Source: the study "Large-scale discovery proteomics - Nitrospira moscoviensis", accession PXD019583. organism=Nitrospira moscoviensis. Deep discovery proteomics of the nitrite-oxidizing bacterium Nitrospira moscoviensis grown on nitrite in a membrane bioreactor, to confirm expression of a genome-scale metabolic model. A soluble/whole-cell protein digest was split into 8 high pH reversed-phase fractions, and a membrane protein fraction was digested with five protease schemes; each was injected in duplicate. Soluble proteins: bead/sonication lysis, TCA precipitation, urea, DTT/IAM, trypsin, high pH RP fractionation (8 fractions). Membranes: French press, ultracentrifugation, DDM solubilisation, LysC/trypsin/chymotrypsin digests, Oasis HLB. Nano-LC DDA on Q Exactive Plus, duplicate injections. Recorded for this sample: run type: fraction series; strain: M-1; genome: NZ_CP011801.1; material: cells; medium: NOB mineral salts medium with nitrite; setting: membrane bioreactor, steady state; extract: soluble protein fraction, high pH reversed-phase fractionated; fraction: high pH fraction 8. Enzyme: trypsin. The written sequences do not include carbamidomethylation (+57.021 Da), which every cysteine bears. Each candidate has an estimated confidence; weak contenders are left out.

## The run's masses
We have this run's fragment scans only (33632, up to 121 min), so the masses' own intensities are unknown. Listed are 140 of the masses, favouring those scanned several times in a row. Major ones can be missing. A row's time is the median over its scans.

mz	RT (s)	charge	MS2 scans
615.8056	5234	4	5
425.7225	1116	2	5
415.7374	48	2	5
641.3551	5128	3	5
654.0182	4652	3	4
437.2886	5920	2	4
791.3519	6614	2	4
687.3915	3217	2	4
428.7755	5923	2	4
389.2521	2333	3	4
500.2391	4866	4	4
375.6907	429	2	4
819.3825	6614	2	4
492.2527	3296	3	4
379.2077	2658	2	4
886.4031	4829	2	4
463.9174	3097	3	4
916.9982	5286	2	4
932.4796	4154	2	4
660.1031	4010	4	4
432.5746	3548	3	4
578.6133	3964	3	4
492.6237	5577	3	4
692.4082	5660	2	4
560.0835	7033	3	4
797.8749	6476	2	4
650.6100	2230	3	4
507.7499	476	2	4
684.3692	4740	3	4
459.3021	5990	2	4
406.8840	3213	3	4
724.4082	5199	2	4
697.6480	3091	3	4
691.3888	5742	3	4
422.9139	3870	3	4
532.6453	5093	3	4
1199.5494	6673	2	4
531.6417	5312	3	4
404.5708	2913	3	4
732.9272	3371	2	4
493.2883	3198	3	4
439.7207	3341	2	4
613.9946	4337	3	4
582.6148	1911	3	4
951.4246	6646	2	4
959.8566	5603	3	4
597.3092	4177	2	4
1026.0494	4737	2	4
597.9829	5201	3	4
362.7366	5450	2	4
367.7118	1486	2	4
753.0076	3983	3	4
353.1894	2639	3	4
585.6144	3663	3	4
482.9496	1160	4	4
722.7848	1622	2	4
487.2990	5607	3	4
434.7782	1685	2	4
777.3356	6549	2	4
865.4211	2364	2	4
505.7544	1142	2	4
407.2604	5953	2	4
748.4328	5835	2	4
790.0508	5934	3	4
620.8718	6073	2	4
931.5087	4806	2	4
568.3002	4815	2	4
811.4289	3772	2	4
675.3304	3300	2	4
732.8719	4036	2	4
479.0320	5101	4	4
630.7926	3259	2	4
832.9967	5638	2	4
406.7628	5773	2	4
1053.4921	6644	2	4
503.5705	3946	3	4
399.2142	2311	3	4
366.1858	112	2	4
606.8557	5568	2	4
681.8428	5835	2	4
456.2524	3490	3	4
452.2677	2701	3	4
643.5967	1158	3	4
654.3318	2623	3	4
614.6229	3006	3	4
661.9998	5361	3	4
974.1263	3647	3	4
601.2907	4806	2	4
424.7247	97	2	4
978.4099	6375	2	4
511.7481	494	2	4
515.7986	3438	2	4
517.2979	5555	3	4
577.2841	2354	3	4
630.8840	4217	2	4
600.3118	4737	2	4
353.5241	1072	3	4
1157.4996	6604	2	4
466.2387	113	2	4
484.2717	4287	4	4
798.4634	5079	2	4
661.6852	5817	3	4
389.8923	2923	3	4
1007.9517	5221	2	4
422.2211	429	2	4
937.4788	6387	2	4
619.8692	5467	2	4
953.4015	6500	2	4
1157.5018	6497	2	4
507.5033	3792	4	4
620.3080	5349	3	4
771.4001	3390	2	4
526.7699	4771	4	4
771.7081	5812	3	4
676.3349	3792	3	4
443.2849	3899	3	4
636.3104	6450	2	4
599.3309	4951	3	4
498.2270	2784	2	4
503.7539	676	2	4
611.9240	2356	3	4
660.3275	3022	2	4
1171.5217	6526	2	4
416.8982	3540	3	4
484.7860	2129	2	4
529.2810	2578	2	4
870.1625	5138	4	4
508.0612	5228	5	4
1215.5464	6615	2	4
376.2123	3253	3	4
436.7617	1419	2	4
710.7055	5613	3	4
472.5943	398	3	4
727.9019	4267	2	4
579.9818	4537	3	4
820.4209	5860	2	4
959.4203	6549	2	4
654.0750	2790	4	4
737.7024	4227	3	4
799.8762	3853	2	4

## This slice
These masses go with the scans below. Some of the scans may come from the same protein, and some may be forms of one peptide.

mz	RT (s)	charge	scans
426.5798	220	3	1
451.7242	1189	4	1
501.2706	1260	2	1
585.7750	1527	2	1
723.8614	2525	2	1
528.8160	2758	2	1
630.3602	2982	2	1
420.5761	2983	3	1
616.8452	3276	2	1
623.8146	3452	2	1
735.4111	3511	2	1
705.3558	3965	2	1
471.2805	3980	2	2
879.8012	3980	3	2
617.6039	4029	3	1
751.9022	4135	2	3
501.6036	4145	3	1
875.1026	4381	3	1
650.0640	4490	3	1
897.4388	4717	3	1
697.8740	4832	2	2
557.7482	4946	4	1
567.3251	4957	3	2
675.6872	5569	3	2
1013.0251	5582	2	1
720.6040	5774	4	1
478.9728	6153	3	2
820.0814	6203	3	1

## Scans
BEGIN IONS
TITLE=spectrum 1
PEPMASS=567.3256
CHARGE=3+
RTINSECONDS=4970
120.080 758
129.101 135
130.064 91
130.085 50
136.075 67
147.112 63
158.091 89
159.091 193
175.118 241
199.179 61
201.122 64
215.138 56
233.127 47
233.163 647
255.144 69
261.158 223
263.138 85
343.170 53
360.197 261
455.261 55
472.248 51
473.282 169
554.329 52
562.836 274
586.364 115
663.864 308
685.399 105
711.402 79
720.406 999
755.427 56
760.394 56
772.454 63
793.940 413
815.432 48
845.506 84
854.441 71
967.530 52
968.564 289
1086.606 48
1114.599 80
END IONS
Peak annotations: 175.118 y1; 360.197 y4; 473.282 y5; 586.364 y6; 968.564 y9; 562.836 y10^2; 663.864 y12^2; 720.406 y13^2; 793.940 y14^2; 261.158 b2; 1114.599 b9; 158.091 y1-NH3; 343.170 y4-NH3; 711.402 y13-H2O^2; 233.163 a2; 1086.606 a9; 201.122 internal LS; 472.248 internal LSDR; 120.080 Imm-F; 159.091 Imm-W
Matches:
1) IFLSDRPVWLIGAGR [99%]
From: Right handed beta helix domain-containing protein (NITMOv2_0314, A0A0K2G816)

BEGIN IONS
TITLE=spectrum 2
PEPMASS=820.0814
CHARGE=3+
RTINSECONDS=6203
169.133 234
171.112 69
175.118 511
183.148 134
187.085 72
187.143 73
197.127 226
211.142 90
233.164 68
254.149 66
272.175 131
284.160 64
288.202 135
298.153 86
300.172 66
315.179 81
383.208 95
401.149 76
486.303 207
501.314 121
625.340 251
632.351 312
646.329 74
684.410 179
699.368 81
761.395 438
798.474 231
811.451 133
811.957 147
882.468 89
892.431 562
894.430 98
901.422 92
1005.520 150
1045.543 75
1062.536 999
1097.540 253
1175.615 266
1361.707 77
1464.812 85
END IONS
Peak annotations: 175.118 y1; 288.202 y2; 501.314 y4; 632.351 y5; 761.395 y6; 892.431 y7; 1005.520 y8; 1062.536 y9; 1175.615 y10; 1361.707 y11; 315.179 b2; 901.422 b8; 1097.540 b10; 298.153 b2-NH3; 169.133 internal PV-CO; 171.112 internal LG; 197.127 internal PV; 272.175 internal WL-CO; 284.160 internal VSP; 300.172 internal WL; 383.208 internal PVW; 401.149 internal GPMD
Matches:
1) WKGPMDVSPVWLGLMEMNVIR [99%]
From: Iron-sulfur cluster carrier protein (NITMOv2_0339, A0A0K2G844)

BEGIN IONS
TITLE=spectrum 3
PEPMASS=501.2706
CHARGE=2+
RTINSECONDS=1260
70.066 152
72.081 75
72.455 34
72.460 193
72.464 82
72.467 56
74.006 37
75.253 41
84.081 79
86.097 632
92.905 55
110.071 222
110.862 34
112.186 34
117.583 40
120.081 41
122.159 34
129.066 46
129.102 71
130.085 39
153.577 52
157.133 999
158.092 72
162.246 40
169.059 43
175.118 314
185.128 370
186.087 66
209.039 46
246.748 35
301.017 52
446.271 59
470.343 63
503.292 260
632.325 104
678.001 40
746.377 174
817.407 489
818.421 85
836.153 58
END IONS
Peak annotations: 175.118 y1; 446.271 y4; 503.292 y5; 746.377 y7; 817.407 y8; 185.128 b2; 158.092 y1-NH3; 157.133 a2; 186.087 internal AN; 86.097 Imm-L/I
Matches:
1) AIANEGTGLR [99%]
From: Proteasome-associated ATPase (arc, A0A0K2GG68)

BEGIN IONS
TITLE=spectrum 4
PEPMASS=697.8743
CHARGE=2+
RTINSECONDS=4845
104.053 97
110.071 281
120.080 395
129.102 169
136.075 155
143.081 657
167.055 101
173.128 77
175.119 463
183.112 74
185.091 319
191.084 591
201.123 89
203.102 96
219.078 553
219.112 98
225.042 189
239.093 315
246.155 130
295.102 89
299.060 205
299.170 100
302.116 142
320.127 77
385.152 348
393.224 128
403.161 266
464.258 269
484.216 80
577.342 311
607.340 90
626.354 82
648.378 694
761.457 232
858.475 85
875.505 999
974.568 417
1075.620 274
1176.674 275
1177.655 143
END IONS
Peak annotations: 175.119 y1; 246.155 y2; 393.224 y3; 464.258 y4; 577.342 y5; 648.378 y6; 761.457 y7; 875.505 y8; 974.568 y9; 1075.620 y10; 1176.674 y11; 219.078 b2; 320.127 b3; 858.475 y8-NH3; 302.116 b3-H2O; 403.161 b4-H2O; 191.084 a2; 173.128 internal TV-CO; 183.112 internal TV-H2O; 185.091 internal TT-H2O; 201.123 internal TV; 203.102 internal TT; 219.112 internal AF; 299.170 internal NLA; 104.053 Imm-M; 120.080 Imm-F
Matches:
1) SMTTVNLALAFAR [99%]
From: Iron-sulfur cluster carrier protein (NITMOv2_0339, A0A0K2G844)

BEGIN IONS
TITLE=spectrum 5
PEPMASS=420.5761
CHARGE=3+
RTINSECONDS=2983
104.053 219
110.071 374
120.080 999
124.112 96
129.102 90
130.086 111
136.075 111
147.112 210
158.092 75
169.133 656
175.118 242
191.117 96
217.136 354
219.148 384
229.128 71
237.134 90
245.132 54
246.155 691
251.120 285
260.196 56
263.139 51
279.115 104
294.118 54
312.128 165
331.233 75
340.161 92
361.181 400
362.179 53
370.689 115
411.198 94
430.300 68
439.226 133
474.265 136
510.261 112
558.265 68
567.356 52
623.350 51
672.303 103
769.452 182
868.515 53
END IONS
Peak annotations: 147.112 y1; 260.196 y2; 331.233 y3; 430.300 y4; 567.356 y5; 769.452 y7; 868.515 y8; 245.132 b2; 129.102 y1-H2O; 130.086 y1-NH3; 217.136 a2; 340.161 internal TTH; 439.226 internal VTTH; 104.053 Imm-M; 110.071 Imm-H; 120.080 Imm-F
Matches:
1) IMFVTTHVAIK [99%]
From: 4-hydroxythreonine-4-phosphate dehydrogenase (pdxA, A0A0K2G7I5)
Further peaks fit a co-eluting peptide: SSHVFNLLDAR (3+, m/z 420.22): 175.118 y1; 246.155 y2; 312.128 b3; 361.181 y3; 411.198 b4; 474.265 y4; 558.265 b5; 672.303 b6

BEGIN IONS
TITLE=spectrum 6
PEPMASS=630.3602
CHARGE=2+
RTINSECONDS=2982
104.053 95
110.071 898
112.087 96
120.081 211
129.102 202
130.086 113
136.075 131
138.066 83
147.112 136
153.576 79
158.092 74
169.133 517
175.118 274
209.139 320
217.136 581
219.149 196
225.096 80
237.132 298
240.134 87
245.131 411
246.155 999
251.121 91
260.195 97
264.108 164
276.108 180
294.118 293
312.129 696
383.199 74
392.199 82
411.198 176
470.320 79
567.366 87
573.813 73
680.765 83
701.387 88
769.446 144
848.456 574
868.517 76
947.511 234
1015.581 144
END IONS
Same neutral mass as scan 5, in a different charge state and at about the same time. The peaks in common include scan 5's b2, y1, y2, y5, y7 and y8.
Peak annotations: 147.112 y1; 260.195 y2; 567.366 y5; 769.446 y7; 868.517 y8; 1015.581 y9; 573.813 y10^2; 245.131 b2; 392.199 b3; 129.102 y1-H2O; 130.086 y1-NH3; 217.136 a2; 104.053 Imm-M; 110.071 Imm-H; 120.081 Imm-F
Matches:
1) IMFVTTHVAIK [99%]
From: 4-hydroxythreonine-4-phosphate dehydrogenase (pdxA, A0A0K2G7I5)
Further peaks fit a co-eluting peptide: SSHVFNLLDAR (2+, m/z 629.83): 175.118 y1; 246.155 y2; 312.129 b3; 411.198 b4; 701.387 y6; 848.456 y7

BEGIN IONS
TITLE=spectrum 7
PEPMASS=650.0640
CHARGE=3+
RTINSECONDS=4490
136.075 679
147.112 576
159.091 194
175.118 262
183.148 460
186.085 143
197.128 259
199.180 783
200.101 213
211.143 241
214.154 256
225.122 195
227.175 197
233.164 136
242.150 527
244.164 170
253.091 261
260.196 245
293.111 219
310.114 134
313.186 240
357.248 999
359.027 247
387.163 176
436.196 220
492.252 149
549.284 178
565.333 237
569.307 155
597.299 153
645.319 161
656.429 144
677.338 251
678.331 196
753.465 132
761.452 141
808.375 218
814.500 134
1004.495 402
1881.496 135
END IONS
Peak annotations: 147.112 y1; 260.196 y2; 357.248 y3; 656.429 y6; 814.500 y8; 242.150 b2; 225.122 b2-NH3; 214.154 a2; 313.186 internal QLA
Matches:
1) IQLAQPIKELGTVTVPIK [90%]
From: Large ribosomal subunit protein bL9 (rplI, A0A0K2G6G8)
Further peaks fit a co-eluting peptide: LLYELGHDPVMQLTCR (3+, m/z 648.99): 175.118 y1; 227.175 b2; 436.196 y3; 677.338 y5; 808.375 y6; 1004.495 y8

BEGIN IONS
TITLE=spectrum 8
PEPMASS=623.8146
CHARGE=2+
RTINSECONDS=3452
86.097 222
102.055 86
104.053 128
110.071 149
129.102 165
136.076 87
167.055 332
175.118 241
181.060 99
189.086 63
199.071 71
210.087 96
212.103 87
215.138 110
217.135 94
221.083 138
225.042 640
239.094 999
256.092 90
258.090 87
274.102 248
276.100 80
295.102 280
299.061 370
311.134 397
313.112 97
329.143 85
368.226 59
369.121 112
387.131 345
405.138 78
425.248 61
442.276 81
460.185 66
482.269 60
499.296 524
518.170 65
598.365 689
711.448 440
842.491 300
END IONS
Peak annotations: 175.118 y1; 442.276 y4; 499.296 y5; 598.365 y6; 711.448 y7; 842.491 y8; 274.102 b3; 405.138 b4; 368.226 y3-NH3; 425.248 y4-NH3; 482.269 y5-NH3; 199.071 b2-H2O; 256.092 b3-H2O; 387.131 b4-H2O; 518.170 b5-H2O; 102.055 a1; 189.086 a2; 212.103 internal GGP; 258.090 internal SGM-H2O; 276.100 internal SGM; 86.097 Imm-L/I; 104.053 Imm-M
Matches:
1) ESGMMIVGGPLR [99%]
From: 4-hydroxythreonine-4-phosphate dehydrogenase (pdxA, A0A0K2G7I5)

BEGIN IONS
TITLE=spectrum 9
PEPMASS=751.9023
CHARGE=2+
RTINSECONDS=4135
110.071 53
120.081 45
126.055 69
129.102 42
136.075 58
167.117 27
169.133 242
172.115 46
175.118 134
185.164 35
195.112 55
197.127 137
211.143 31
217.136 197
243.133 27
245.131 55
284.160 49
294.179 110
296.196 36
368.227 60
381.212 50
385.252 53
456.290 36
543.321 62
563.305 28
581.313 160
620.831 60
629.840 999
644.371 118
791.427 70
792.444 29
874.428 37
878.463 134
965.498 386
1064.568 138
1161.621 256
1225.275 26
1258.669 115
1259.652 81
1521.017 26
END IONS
Peak annotations: 175.118 y1; 385.252 y3; 456.290 y4; 543.321 y5; 644.371 y6; 878.463 y8; 965.498 y9; 1064.568 y10; 1161.621 y11; 581.313 y11^2; 1258.669 y12; 629.840 y12^2; 245.131 b2; 368.227 y3-NH3; 620.831 y12-H2O^2; 217.136 a2; 167.117 internal PP-CO; 169.133 internal PV-CO; 195.112 internal PP; 197.127 internal PV; 211.143 internal IP; 284.160 internal PVS; 294.179 internal PPV; 381.212 internal PPVS; 120.081 Imm-F
Matches:
1) MIPPVSSFTSAPLR [99%]
From: Coenzyme Q-binding protein COQ10 START domain-containing protein (NITMOv2_4138, A0A0K2GHU2)

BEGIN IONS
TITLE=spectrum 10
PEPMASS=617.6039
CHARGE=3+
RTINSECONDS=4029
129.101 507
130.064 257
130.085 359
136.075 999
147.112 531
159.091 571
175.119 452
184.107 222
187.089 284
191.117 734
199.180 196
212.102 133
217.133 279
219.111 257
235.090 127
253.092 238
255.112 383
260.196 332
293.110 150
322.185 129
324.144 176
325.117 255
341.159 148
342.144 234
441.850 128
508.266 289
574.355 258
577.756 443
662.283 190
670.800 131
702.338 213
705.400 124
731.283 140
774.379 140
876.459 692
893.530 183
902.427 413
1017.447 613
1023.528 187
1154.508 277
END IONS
Peak annotations: 175.119 y1; 322.185 y2; 508.266 y3; 702.338 y5; 902.427 y7; 1017.447 y8; 1154.508 y9; 577.756 y9^2; 670.800 y10^2; 219.111 b2; 662.283 y10-NH3^2; 191.117 a2; 253.092 internal HD; 293.110 internal YE; 324.144 internal WH; 136.075 Imm-Y; 159.091 Imm-W
Matches:
1) FAYEWHDEAGHWFR [99%]
From: 50S ribosomal protein L21 (NITMOv2_1282, A0A0K2G9U1)

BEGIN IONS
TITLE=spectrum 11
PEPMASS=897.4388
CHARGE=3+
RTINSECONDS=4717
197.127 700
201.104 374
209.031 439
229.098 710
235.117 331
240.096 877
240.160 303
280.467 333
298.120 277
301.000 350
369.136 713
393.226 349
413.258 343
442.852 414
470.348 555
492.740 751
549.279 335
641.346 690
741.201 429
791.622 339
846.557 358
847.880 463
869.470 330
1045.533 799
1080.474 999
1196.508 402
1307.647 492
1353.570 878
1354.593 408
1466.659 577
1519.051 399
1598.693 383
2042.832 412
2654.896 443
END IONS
Peak annotations: none made
Matches: none found

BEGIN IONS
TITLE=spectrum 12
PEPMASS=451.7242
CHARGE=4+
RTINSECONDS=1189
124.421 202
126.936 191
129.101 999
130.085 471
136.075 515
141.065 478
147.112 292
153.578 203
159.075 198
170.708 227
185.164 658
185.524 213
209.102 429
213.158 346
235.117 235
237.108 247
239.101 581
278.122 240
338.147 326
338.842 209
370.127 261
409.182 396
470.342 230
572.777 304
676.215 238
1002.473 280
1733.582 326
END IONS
Peak annotations: 147.112 y1; 209.102 b2; 338.147 b3; 409.182 b4; 572.777 b11^2; 129.101 y1-H2O; 130.085 y1-NH3
Matches:
1) HAEAAGMKNPHLDEGVK [90%]
From: Metal-binding protein SmbP (smbP, A0A0K2GGB0)

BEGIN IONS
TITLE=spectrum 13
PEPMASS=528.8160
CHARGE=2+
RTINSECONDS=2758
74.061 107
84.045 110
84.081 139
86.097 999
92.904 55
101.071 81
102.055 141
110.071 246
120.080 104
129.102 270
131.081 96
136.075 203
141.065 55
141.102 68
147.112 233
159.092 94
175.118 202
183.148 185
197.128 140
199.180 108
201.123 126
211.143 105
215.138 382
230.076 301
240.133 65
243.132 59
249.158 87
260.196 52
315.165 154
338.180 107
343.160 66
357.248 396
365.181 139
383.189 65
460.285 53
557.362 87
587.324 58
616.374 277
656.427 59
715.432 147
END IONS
Relative to scan 7, the neutral mass is about 891.55 Da lighter. Recurring here: that scan's y1, y2, y3 and y6.
Peak annotations: 147.112 y1; 260.196 y2; 357.248 y3; 557.362 y5; 656.427 y6; 243.132 b2; 129.102 y1-H2O; 383.189 b4-H2O; 102.055 a1; 215.138 a2; 74.061 Imm-T; 84.045 Imm-E-H2O; 84.081 Imm-K-NH3; 86.097 Imm-L/I
Matches:
1) ELGTVTVPIK [99%]
From: Large ribosomal subunit protein bL9 (rplI, A0A0K2G6G8)
Further peaks fit a co-eluting peptide: GGDIVGVVSVR (2+, m/z 529.30): 175.118 y1; 230.076 b3; 343.160 b4; 460.285 y4; 616.374 y6

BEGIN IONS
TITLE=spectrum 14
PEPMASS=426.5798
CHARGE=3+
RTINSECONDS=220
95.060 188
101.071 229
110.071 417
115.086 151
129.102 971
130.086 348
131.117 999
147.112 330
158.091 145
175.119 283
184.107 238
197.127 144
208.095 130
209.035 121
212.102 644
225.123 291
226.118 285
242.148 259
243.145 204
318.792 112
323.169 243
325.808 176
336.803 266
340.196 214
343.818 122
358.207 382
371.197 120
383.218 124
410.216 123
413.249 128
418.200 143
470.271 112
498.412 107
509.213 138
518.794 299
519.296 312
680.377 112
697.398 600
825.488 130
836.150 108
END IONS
Peak annotations: 147.112 y1; 358.207 y3; 697.398 y6; 825.488 y7; 413.249 y7^2; 470.271 y8^2; 518.794 y9^2; 242.148 b2; 129.102 y1-H2O; 130.086 y1-NH3; 243.145 y2-H2O; 340.196 y3-H2O; 680.377 y6-NH3; 225.123 b2-NH3; 101.071 Imm-Q; 519.296 y9^2 13C
Matches:
1) LQPNKPNKPNK [99%]
From: 4-hydroxythreonine-4-phosphate dehydrogenase (pdxA, A0A0K2G7I5)

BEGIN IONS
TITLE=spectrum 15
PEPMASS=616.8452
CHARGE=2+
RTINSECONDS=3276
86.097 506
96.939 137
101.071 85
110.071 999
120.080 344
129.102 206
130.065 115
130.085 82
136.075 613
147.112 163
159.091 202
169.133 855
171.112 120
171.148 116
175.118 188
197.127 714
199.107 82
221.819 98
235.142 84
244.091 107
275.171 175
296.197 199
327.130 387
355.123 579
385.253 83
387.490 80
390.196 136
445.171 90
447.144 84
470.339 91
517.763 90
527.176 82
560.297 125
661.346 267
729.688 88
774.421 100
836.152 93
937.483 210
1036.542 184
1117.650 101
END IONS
Peak annotations: none made
Matches: not identified

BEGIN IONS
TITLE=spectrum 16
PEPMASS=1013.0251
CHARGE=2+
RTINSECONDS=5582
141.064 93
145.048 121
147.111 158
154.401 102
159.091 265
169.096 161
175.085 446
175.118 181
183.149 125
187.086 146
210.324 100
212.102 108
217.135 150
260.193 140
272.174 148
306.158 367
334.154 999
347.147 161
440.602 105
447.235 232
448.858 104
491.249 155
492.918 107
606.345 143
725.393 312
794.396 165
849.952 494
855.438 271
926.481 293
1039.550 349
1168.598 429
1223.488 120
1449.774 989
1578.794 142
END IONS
Peak annotations: 175.118 y1; 855.438 y8; 926.481 y9; 1039.550 y10; 1168.598 y11; 1449.774 y14; 725.393 y14^2; 1578.794 y15; 334.154 b2; 447.235 b3; 306.158 a2; 169.096 internal PA; 159.091 Imm-W
Matches:
1) FWLEPAIELAHNSGLTAR [90%]
From: DUF4160 domain-containing protein (NITMOv2_0827, A0A0K2G9I5)

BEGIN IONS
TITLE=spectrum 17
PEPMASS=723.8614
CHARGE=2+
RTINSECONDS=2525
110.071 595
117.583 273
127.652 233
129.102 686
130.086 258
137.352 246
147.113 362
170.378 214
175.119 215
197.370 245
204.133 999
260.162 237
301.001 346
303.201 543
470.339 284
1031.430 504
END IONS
Peak annotations: 147.113 y1; 204.133 y2; 303.201 y3; 1031.430 b10; 129.102 y1-H2O; 130.086 y1-NH3; 260.162 a3; 110.071 Imm-H
Matches:
1) TSVDHGTAFDIVGK [90%]
From: 4-hydroxythreonine-4-phosphate dehydrogenase (pdxA, A0A0K2G7I5)

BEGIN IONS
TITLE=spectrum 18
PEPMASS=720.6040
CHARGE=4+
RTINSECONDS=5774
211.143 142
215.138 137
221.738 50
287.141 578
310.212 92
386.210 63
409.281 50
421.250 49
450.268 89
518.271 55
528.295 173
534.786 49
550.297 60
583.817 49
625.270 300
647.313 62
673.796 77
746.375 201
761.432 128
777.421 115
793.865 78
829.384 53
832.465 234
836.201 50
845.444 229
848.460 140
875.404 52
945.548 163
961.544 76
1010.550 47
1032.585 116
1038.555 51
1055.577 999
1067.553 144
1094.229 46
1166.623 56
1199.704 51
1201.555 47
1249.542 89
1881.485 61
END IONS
Peak annotations: 421.250 y3; 550.297 y4; 777.421 y6; 848.460 y7; 961.544 y8; 1032.585 y9; 1249.542 b11; 625.270 b11^2; 673.796 b12^2
Matches:
1) TFFHGHSYTGNPLGCAVALANLEVFR picked at isotope +1 [90%]
From: Adenosylmethionine-8-amino-7-oxononanoate aminotransferase (bioA, A0A0K2GFS8)

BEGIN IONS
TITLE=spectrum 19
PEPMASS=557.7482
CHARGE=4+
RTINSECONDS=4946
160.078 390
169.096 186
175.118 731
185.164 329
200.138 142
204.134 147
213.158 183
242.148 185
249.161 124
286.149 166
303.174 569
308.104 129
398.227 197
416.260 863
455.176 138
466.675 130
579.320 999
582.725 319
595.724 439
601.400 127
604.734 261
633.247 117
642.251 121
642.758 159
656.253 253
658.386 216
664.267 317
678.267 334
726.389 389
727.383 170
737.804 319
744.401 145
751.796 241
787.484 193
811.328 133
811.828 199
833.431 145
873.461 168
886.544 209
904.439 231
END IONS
Peak annotations: none made
Matches: unidentified

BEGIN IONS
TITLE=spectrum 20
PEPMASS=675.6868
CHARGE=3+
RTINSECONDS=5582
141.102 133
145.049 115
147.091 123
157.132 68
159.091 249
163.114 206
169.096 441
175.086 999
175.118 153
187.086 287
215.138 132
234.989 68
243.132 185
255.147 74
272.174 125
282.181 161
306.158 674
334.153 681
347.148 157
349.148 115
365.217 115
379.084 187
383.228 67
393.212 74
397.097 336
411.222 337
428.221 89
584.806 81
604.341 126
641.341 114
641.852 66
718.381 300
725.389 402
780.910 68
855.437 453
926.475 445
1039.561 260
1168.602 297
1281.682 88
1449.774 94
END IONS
Same neutral mass as scan 16, in a different charge state and at about the same time. Recurring here: that scan's b2, y1, y8, y9, y10, y11, y14 and y14^2.
Peak annotations: 175.118 y1; 604.341 y6; 718.381 y7; 855.437 y8; 428.221 y8^2; 926.475 y9; 1039.561 y10; 1168.602 y11; 584.806 y11^2; 1281.682 y12; 641.341 y12^2; 1449.774 y14; 725.389 y14^2; 334.153 b2; 780.910 y15-H2O^2; 306.158 a2; 141.102 internal PA-CO; 169.096 internal PA; 215.138 internal LT; 243.132 internal LE; 282.181 internal PAI; 411.222 internal LEPA; 159.091 Imm-W
Matches:
1) FWLEPAIELAHNSGLTAR [99%]
From: DUF4160 domain-containing protein (NITMOv2_0827, A0A0K2G9I5)

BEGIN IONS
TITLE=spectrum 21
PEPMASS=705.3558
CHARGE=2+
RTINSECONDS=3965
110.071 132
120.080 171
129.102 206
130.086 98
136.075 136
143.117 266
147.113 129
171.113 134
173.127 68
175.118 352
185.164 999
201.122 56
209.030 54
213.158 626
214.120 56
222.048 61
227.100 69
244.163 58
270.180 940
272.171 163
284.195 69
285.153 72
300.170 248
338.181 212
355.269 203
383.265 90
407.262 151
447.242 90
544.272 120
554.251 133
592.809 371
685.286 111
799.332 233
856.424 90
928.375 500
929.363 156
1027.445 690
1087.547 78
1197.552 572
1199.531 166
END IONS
Peak annotations: 175.118 y1; 338.181 y2; 554.251 y4; 685.286 y5; 799.332 y6; 928.375 y7; 1027.445 y8; 1197.552 y10; 213.158 b2; 270.180 b3; 383.265 b4; 185.164 a2; 355.269 a4; 143.117 internal LG-CO; 171.113 internal LG; 284.195 internal LGI; 136.075 Imm-Y
Matches:
1) VLGIVENMSEYR [99%]
From: Iron-sulfur cluster carrier protein (NITMOv2_0339, A0A0K2G844)

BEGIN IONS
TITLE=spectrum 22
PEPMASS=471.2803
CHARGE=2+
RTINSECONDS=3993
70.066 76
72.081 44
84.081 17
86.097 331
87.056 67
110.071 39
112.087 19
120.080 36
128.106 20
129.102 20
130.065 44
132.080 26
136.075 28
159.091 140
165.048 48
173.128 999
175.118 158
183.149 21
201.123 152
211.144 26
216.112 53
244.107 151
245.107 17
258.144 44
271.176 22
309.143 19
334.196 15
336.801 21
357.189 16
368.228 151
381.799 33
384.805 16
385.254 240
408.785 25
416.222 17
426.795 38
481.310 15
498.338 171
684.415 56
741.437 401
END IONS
Peak annotations: 175.118 y1; 385.254 y3; 498.338 y4; 684.415 y5; 741.437 y6; 201.123 b2; 258.144 b3; 271.176 y2-NH3; 368.228 y3-NH3; 481.310 y4-NH3; 334.196 y5-NH3^2; 173.128 a2; 183.149 internal IP-CO; 211.144 internal IP; 216.112 internal GW-CO; 244.107 internal GW; 357.189 internal LGW; 70.066 Imm-P; 86.097 Imm-L/I; 112.087 Imm-R-NH3; 159.091 Imm-W
Matches:
1) SLGWIPLR [99%]
From: Putative Acyltransferase (NITMOv2_0358, A0A0K2G7E9)

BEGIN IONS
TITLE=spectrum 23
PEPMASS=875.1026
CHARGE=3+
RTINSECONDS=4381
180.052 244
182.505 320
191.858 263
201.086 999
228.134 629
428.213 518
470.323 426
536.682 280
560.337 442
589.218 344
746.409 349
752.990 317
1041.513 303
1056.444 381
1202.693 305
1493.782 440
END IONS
Peak annotations: 560.337 y5; 746.409 y7; 1493.782 y14; 1041.513 y19^2; 201.086 b2; 428.213 b4; 228.134 internal IN
Matches:
1) EAINLAGCHYPGHTELLADLTQAK picked at isotope +1 [90%]
From: 4-hydroxythreonine-4-phosphate dehydrogenase (pdxA, A0A0K2G7I5)

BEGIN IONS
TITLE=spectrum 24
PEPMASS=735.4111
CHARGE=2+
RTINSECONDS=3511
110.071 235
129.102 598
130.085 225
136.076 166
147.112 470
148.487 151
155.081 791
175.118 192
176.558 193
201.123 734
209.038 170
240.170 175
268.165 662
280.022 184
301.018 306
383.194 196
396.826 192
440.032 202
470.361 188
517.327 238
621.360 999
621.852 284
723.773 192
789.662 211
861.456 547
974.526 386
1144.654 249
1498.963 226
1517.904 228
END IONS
Peak annotations: 147.112 y1; 517.327 y4; 861.456 y7; 1144.654 y10; 621.360 y11^2; 383.194 b4; 129.102 y1-H2O; 130.085 y1-NH3; 201.123 a2; 268.165 internal LPG
Matches:
1) DLPGLLTQDKIEK [99%]
From: 4-hydroxythreonine-4-phosphate dehydrogenase (pdxA, A0A0K2G7I5)

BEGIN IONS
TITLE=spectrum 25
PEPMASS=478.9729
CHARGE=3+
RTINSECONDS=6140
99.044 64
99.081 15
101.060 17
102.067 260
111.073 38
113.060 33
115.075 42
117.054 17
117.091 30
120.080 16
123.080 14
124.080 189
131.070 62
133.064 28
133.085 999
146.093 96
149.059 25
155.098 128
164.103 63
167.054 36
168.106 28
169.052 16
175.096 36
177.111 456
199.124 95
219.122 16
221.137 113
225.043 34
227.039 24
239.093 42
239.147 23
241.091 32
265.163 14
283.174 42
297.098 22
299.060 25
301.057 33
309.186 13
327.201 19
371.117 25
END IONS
Peak annotations: none made
Matches: no confident match

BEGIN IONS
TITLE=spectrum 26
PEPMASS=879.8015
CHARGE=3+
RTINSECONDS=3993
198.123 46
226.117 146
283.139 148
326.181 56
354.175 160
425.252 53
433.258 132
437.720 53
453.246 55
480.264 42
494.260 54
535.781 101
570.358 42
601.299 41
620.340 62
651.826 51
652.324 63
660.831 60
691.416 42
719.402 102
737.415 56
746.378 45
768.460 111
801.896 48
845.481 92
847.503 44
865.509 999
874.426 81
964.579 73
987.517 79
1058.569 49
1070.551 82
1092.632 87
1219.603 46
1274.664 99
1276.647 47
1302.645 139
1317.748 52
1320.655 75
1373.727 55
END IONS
Peak annotations: 570.358 y6; 768.460 y8; 865.509 y9; 433.258 y9^2; 964.579 y10; 1092.632 y12; 1317.748 y14; 746.378 b7; 874.426 b8; 437.720 b8^2; 987.517 b9; 494.260 b9^2; 1219.603 b11; 1320.655 b12; 660.831 b12^2; 801.896 b15^2; 847.503 y9-H2O; 1070.551 b10-H2O; 535.781 b10-H2O^2; 601.299 b11-H2O^2; 1302.645 b12-H2O; 651.826 b12-H2O^2; 652.324 b12-NH3^2; 198.123 internal PQ-CO; 226.117 internal PQ; 283.139 internal PQG; 354.175 internal PQGA; 453.246 internal PQGAV
Matches:
1) MLGLHGHQLTMTPQGAVPPTGPLGVK [90%]
From: Iron-sulfur cluster carrier protein (NITMOv2_0339, A0A0K2G844)

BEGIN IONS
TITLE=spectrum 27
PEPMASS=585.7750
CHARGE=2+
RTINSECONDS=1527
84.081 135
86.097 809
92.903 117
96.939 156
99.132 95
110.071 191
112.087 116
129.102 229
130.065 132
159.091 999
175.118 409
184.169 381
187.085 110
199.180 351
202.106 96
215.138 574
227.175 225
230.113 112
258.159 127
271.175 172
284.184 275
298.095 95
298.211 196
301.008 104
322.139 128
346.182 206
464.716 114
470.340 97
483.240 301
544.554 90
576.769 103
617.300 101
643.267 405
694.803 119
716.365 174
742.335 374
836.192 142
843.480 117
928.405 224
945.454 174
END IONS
Peak annotations: 175.118 y1; 346.182 y3; 483.240 y4; 643.267 y5; 322.139 y5^2; 742.335 y6; 928.405 y7; 464.716 y7^2; 215.138 a2; 576.769 p-H2O^2; 298.095 internal CH; 86.097 Imm-L/I; 110.071 Imm-H; 112.087 Imm-R-NH3; 159.091 Imm-W
Matches:
1) ELWVCHGNR [99%]
From: 50S ribosomal protein L21 (NITMOv2_1282, A0A0K2G9U1)

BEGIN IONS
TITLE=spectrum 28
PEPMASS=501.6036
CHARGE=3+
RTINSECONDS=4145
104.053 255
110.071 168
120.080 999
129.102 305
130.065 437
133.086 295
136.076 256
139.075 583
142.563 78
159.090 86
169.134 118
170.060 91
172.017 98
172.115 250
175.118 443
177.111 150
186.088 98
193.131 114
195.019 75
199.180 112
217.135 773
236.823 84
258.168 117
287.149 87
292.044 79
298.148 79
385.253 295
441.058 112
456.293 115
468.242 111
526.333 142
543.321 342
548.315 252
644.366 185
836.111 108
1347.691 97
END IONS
Same neutral mass as scan 9, at another charge and at about the same time. Shared peaks include scan 9's y1, y3, y4, y5 and y6.
Peak annotations: 175.118 y1; 385.253 y3; 193.131 y3^2; 456.293 y4; 543.321 y5; 644.366 y6; 217.135 a2; 468.242 internal PPVSS; 104.053 Imm-M; 120.080 Imm-F
Matches:
1) MIPPVSSFTSAPLR [90%]
From: Coenzyme Q-binding protein COQ10 START domain-containing protein (NITMOv2_4138, A0A0K2GHU2)

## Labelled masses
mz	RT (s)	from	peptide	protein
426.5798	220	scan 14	LQPNKPNKPNK	pdxA
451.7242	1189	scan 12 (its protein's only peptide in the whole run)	HAEAAGMKNPHLDEGVK	smbP (rests on one peptide)
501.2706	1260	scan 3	AIANEGTGLR	arc
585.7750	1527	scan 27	ELWVCHGNR	50S ribosomal protein L21 (A0A0K2G9U1)
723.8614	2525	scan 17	TSVDHGTAFDIVGK	pdxA
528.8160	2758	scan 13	ELGTVTVPIK	rplI
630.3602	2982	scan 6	IMFVTTHVAIK	pdxA
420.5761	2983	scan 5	IMFVTTHVAIK	pdxA
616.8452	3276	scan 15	unknown	-
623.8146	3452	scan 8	ESGMMIVGGPLR	pdxA
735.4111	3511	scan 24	DLPGLLTQDKIEK	pdxA
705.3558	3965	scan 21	VLGIVENMSEYR	Iron-sulfur cluster carrier protein (A0A0K2G844)
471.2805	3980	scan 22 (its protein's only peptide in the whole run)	SLGWIPLR	Putative Acyltransferase (A0A0K2G7E9) (rests on one peptide)
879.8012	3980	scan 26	MLGLHGHQLTMTPQGAVPPTGPLGVK	Iron-sulfur cluster carrier protein (A0A0K2G844)
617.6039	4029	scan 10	FAYEWHDEAGHWFR	50S ribosomal protein L21 (A0A0K2G9U1)
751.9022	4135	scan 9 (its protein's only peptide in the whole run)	MIPPVSSFTSAPLR	Coenzyme Q-binding protein COQ10 START domain-containing protein (A0A0K2GHU2) (rests on one peptide)
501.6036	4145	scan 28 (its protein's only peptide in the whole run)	MIPPVSSFTSAPLR	Coenzyme Q-binding protein COQ10 START domain-containing protein (A0A0K2GHU2) (rests on one peptide)
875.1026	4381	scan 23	EAINLAGCHYPGHTELLADLTQAK picked at isotope +1	pdxA
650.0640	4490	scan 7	IQLAQPIKELGTVTVPIK	rplI
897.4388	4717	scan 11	unknown	-
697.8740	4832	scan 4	SMTTVNLALAFAR	Iron-sulfur cluster carrier protein (A0A0K2G844)
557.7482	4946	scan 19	unknown	-
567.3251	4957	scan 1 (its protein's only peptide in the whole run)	IFLSDRPVWLIGAGR	Right handed beta helix domain-containing protein (A0A0K2G816) (rests on one peptide)
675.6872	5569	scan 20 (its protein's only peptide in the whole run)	FWLEPAIELAHNSGLTAR	DUF4160 domain-containing protein (A0A0K2G9I5) (rests on one peptide)
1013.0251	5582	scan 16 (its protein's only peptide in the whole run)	FWLEPAIELAHNSGLTAR	DUF4160 domain-containing protein (A0A0K2G9I5) (rests on one peptide)
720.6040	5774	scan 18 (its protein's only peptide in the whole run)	TFFHGHSYTGNPLGCAVALANLEVFR picked at isotope +1	bioA (rests on one peptide)
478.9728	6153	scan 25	unknown	-
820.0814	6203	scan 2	WKGPMDVSPVWLGLMEMNVIR	Iron-sulfur cluster carrier protein (A0A0K2G844)

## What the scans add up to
- Scans 2, 4, 21 and 26: 4 peptides of Iron-sulfur cluster carrier protein (NITMOv2_0339, A0A0K2G844). These scans cover residues 58-70, 90-115, 131-151 and 219-230 of its 308 residues.
- Scans 5, 6, 8, 14, 17, 23 and 24: 6 peptides of 4-hydroxythreonine-4-phosphate dehydrogenase (pdxA, A0A0K2G7I5). These scans cover residues 3-13, 140-199 and 309-322 of its 350 residues.
- Scans 7 and 13: 2 peptides of Large ribosomal subunit protein bL9 (rplI, A0A0K2G6G8). These scans cover residues 114-131 of its 158 residues.
- Scans 10 and 27: 2 peptides of 50S ribosomal protein L21 (NITMOv2_1282, A0A0K2G9U1). These scans cover residues 97-105 and 110-123 of its 176 residues.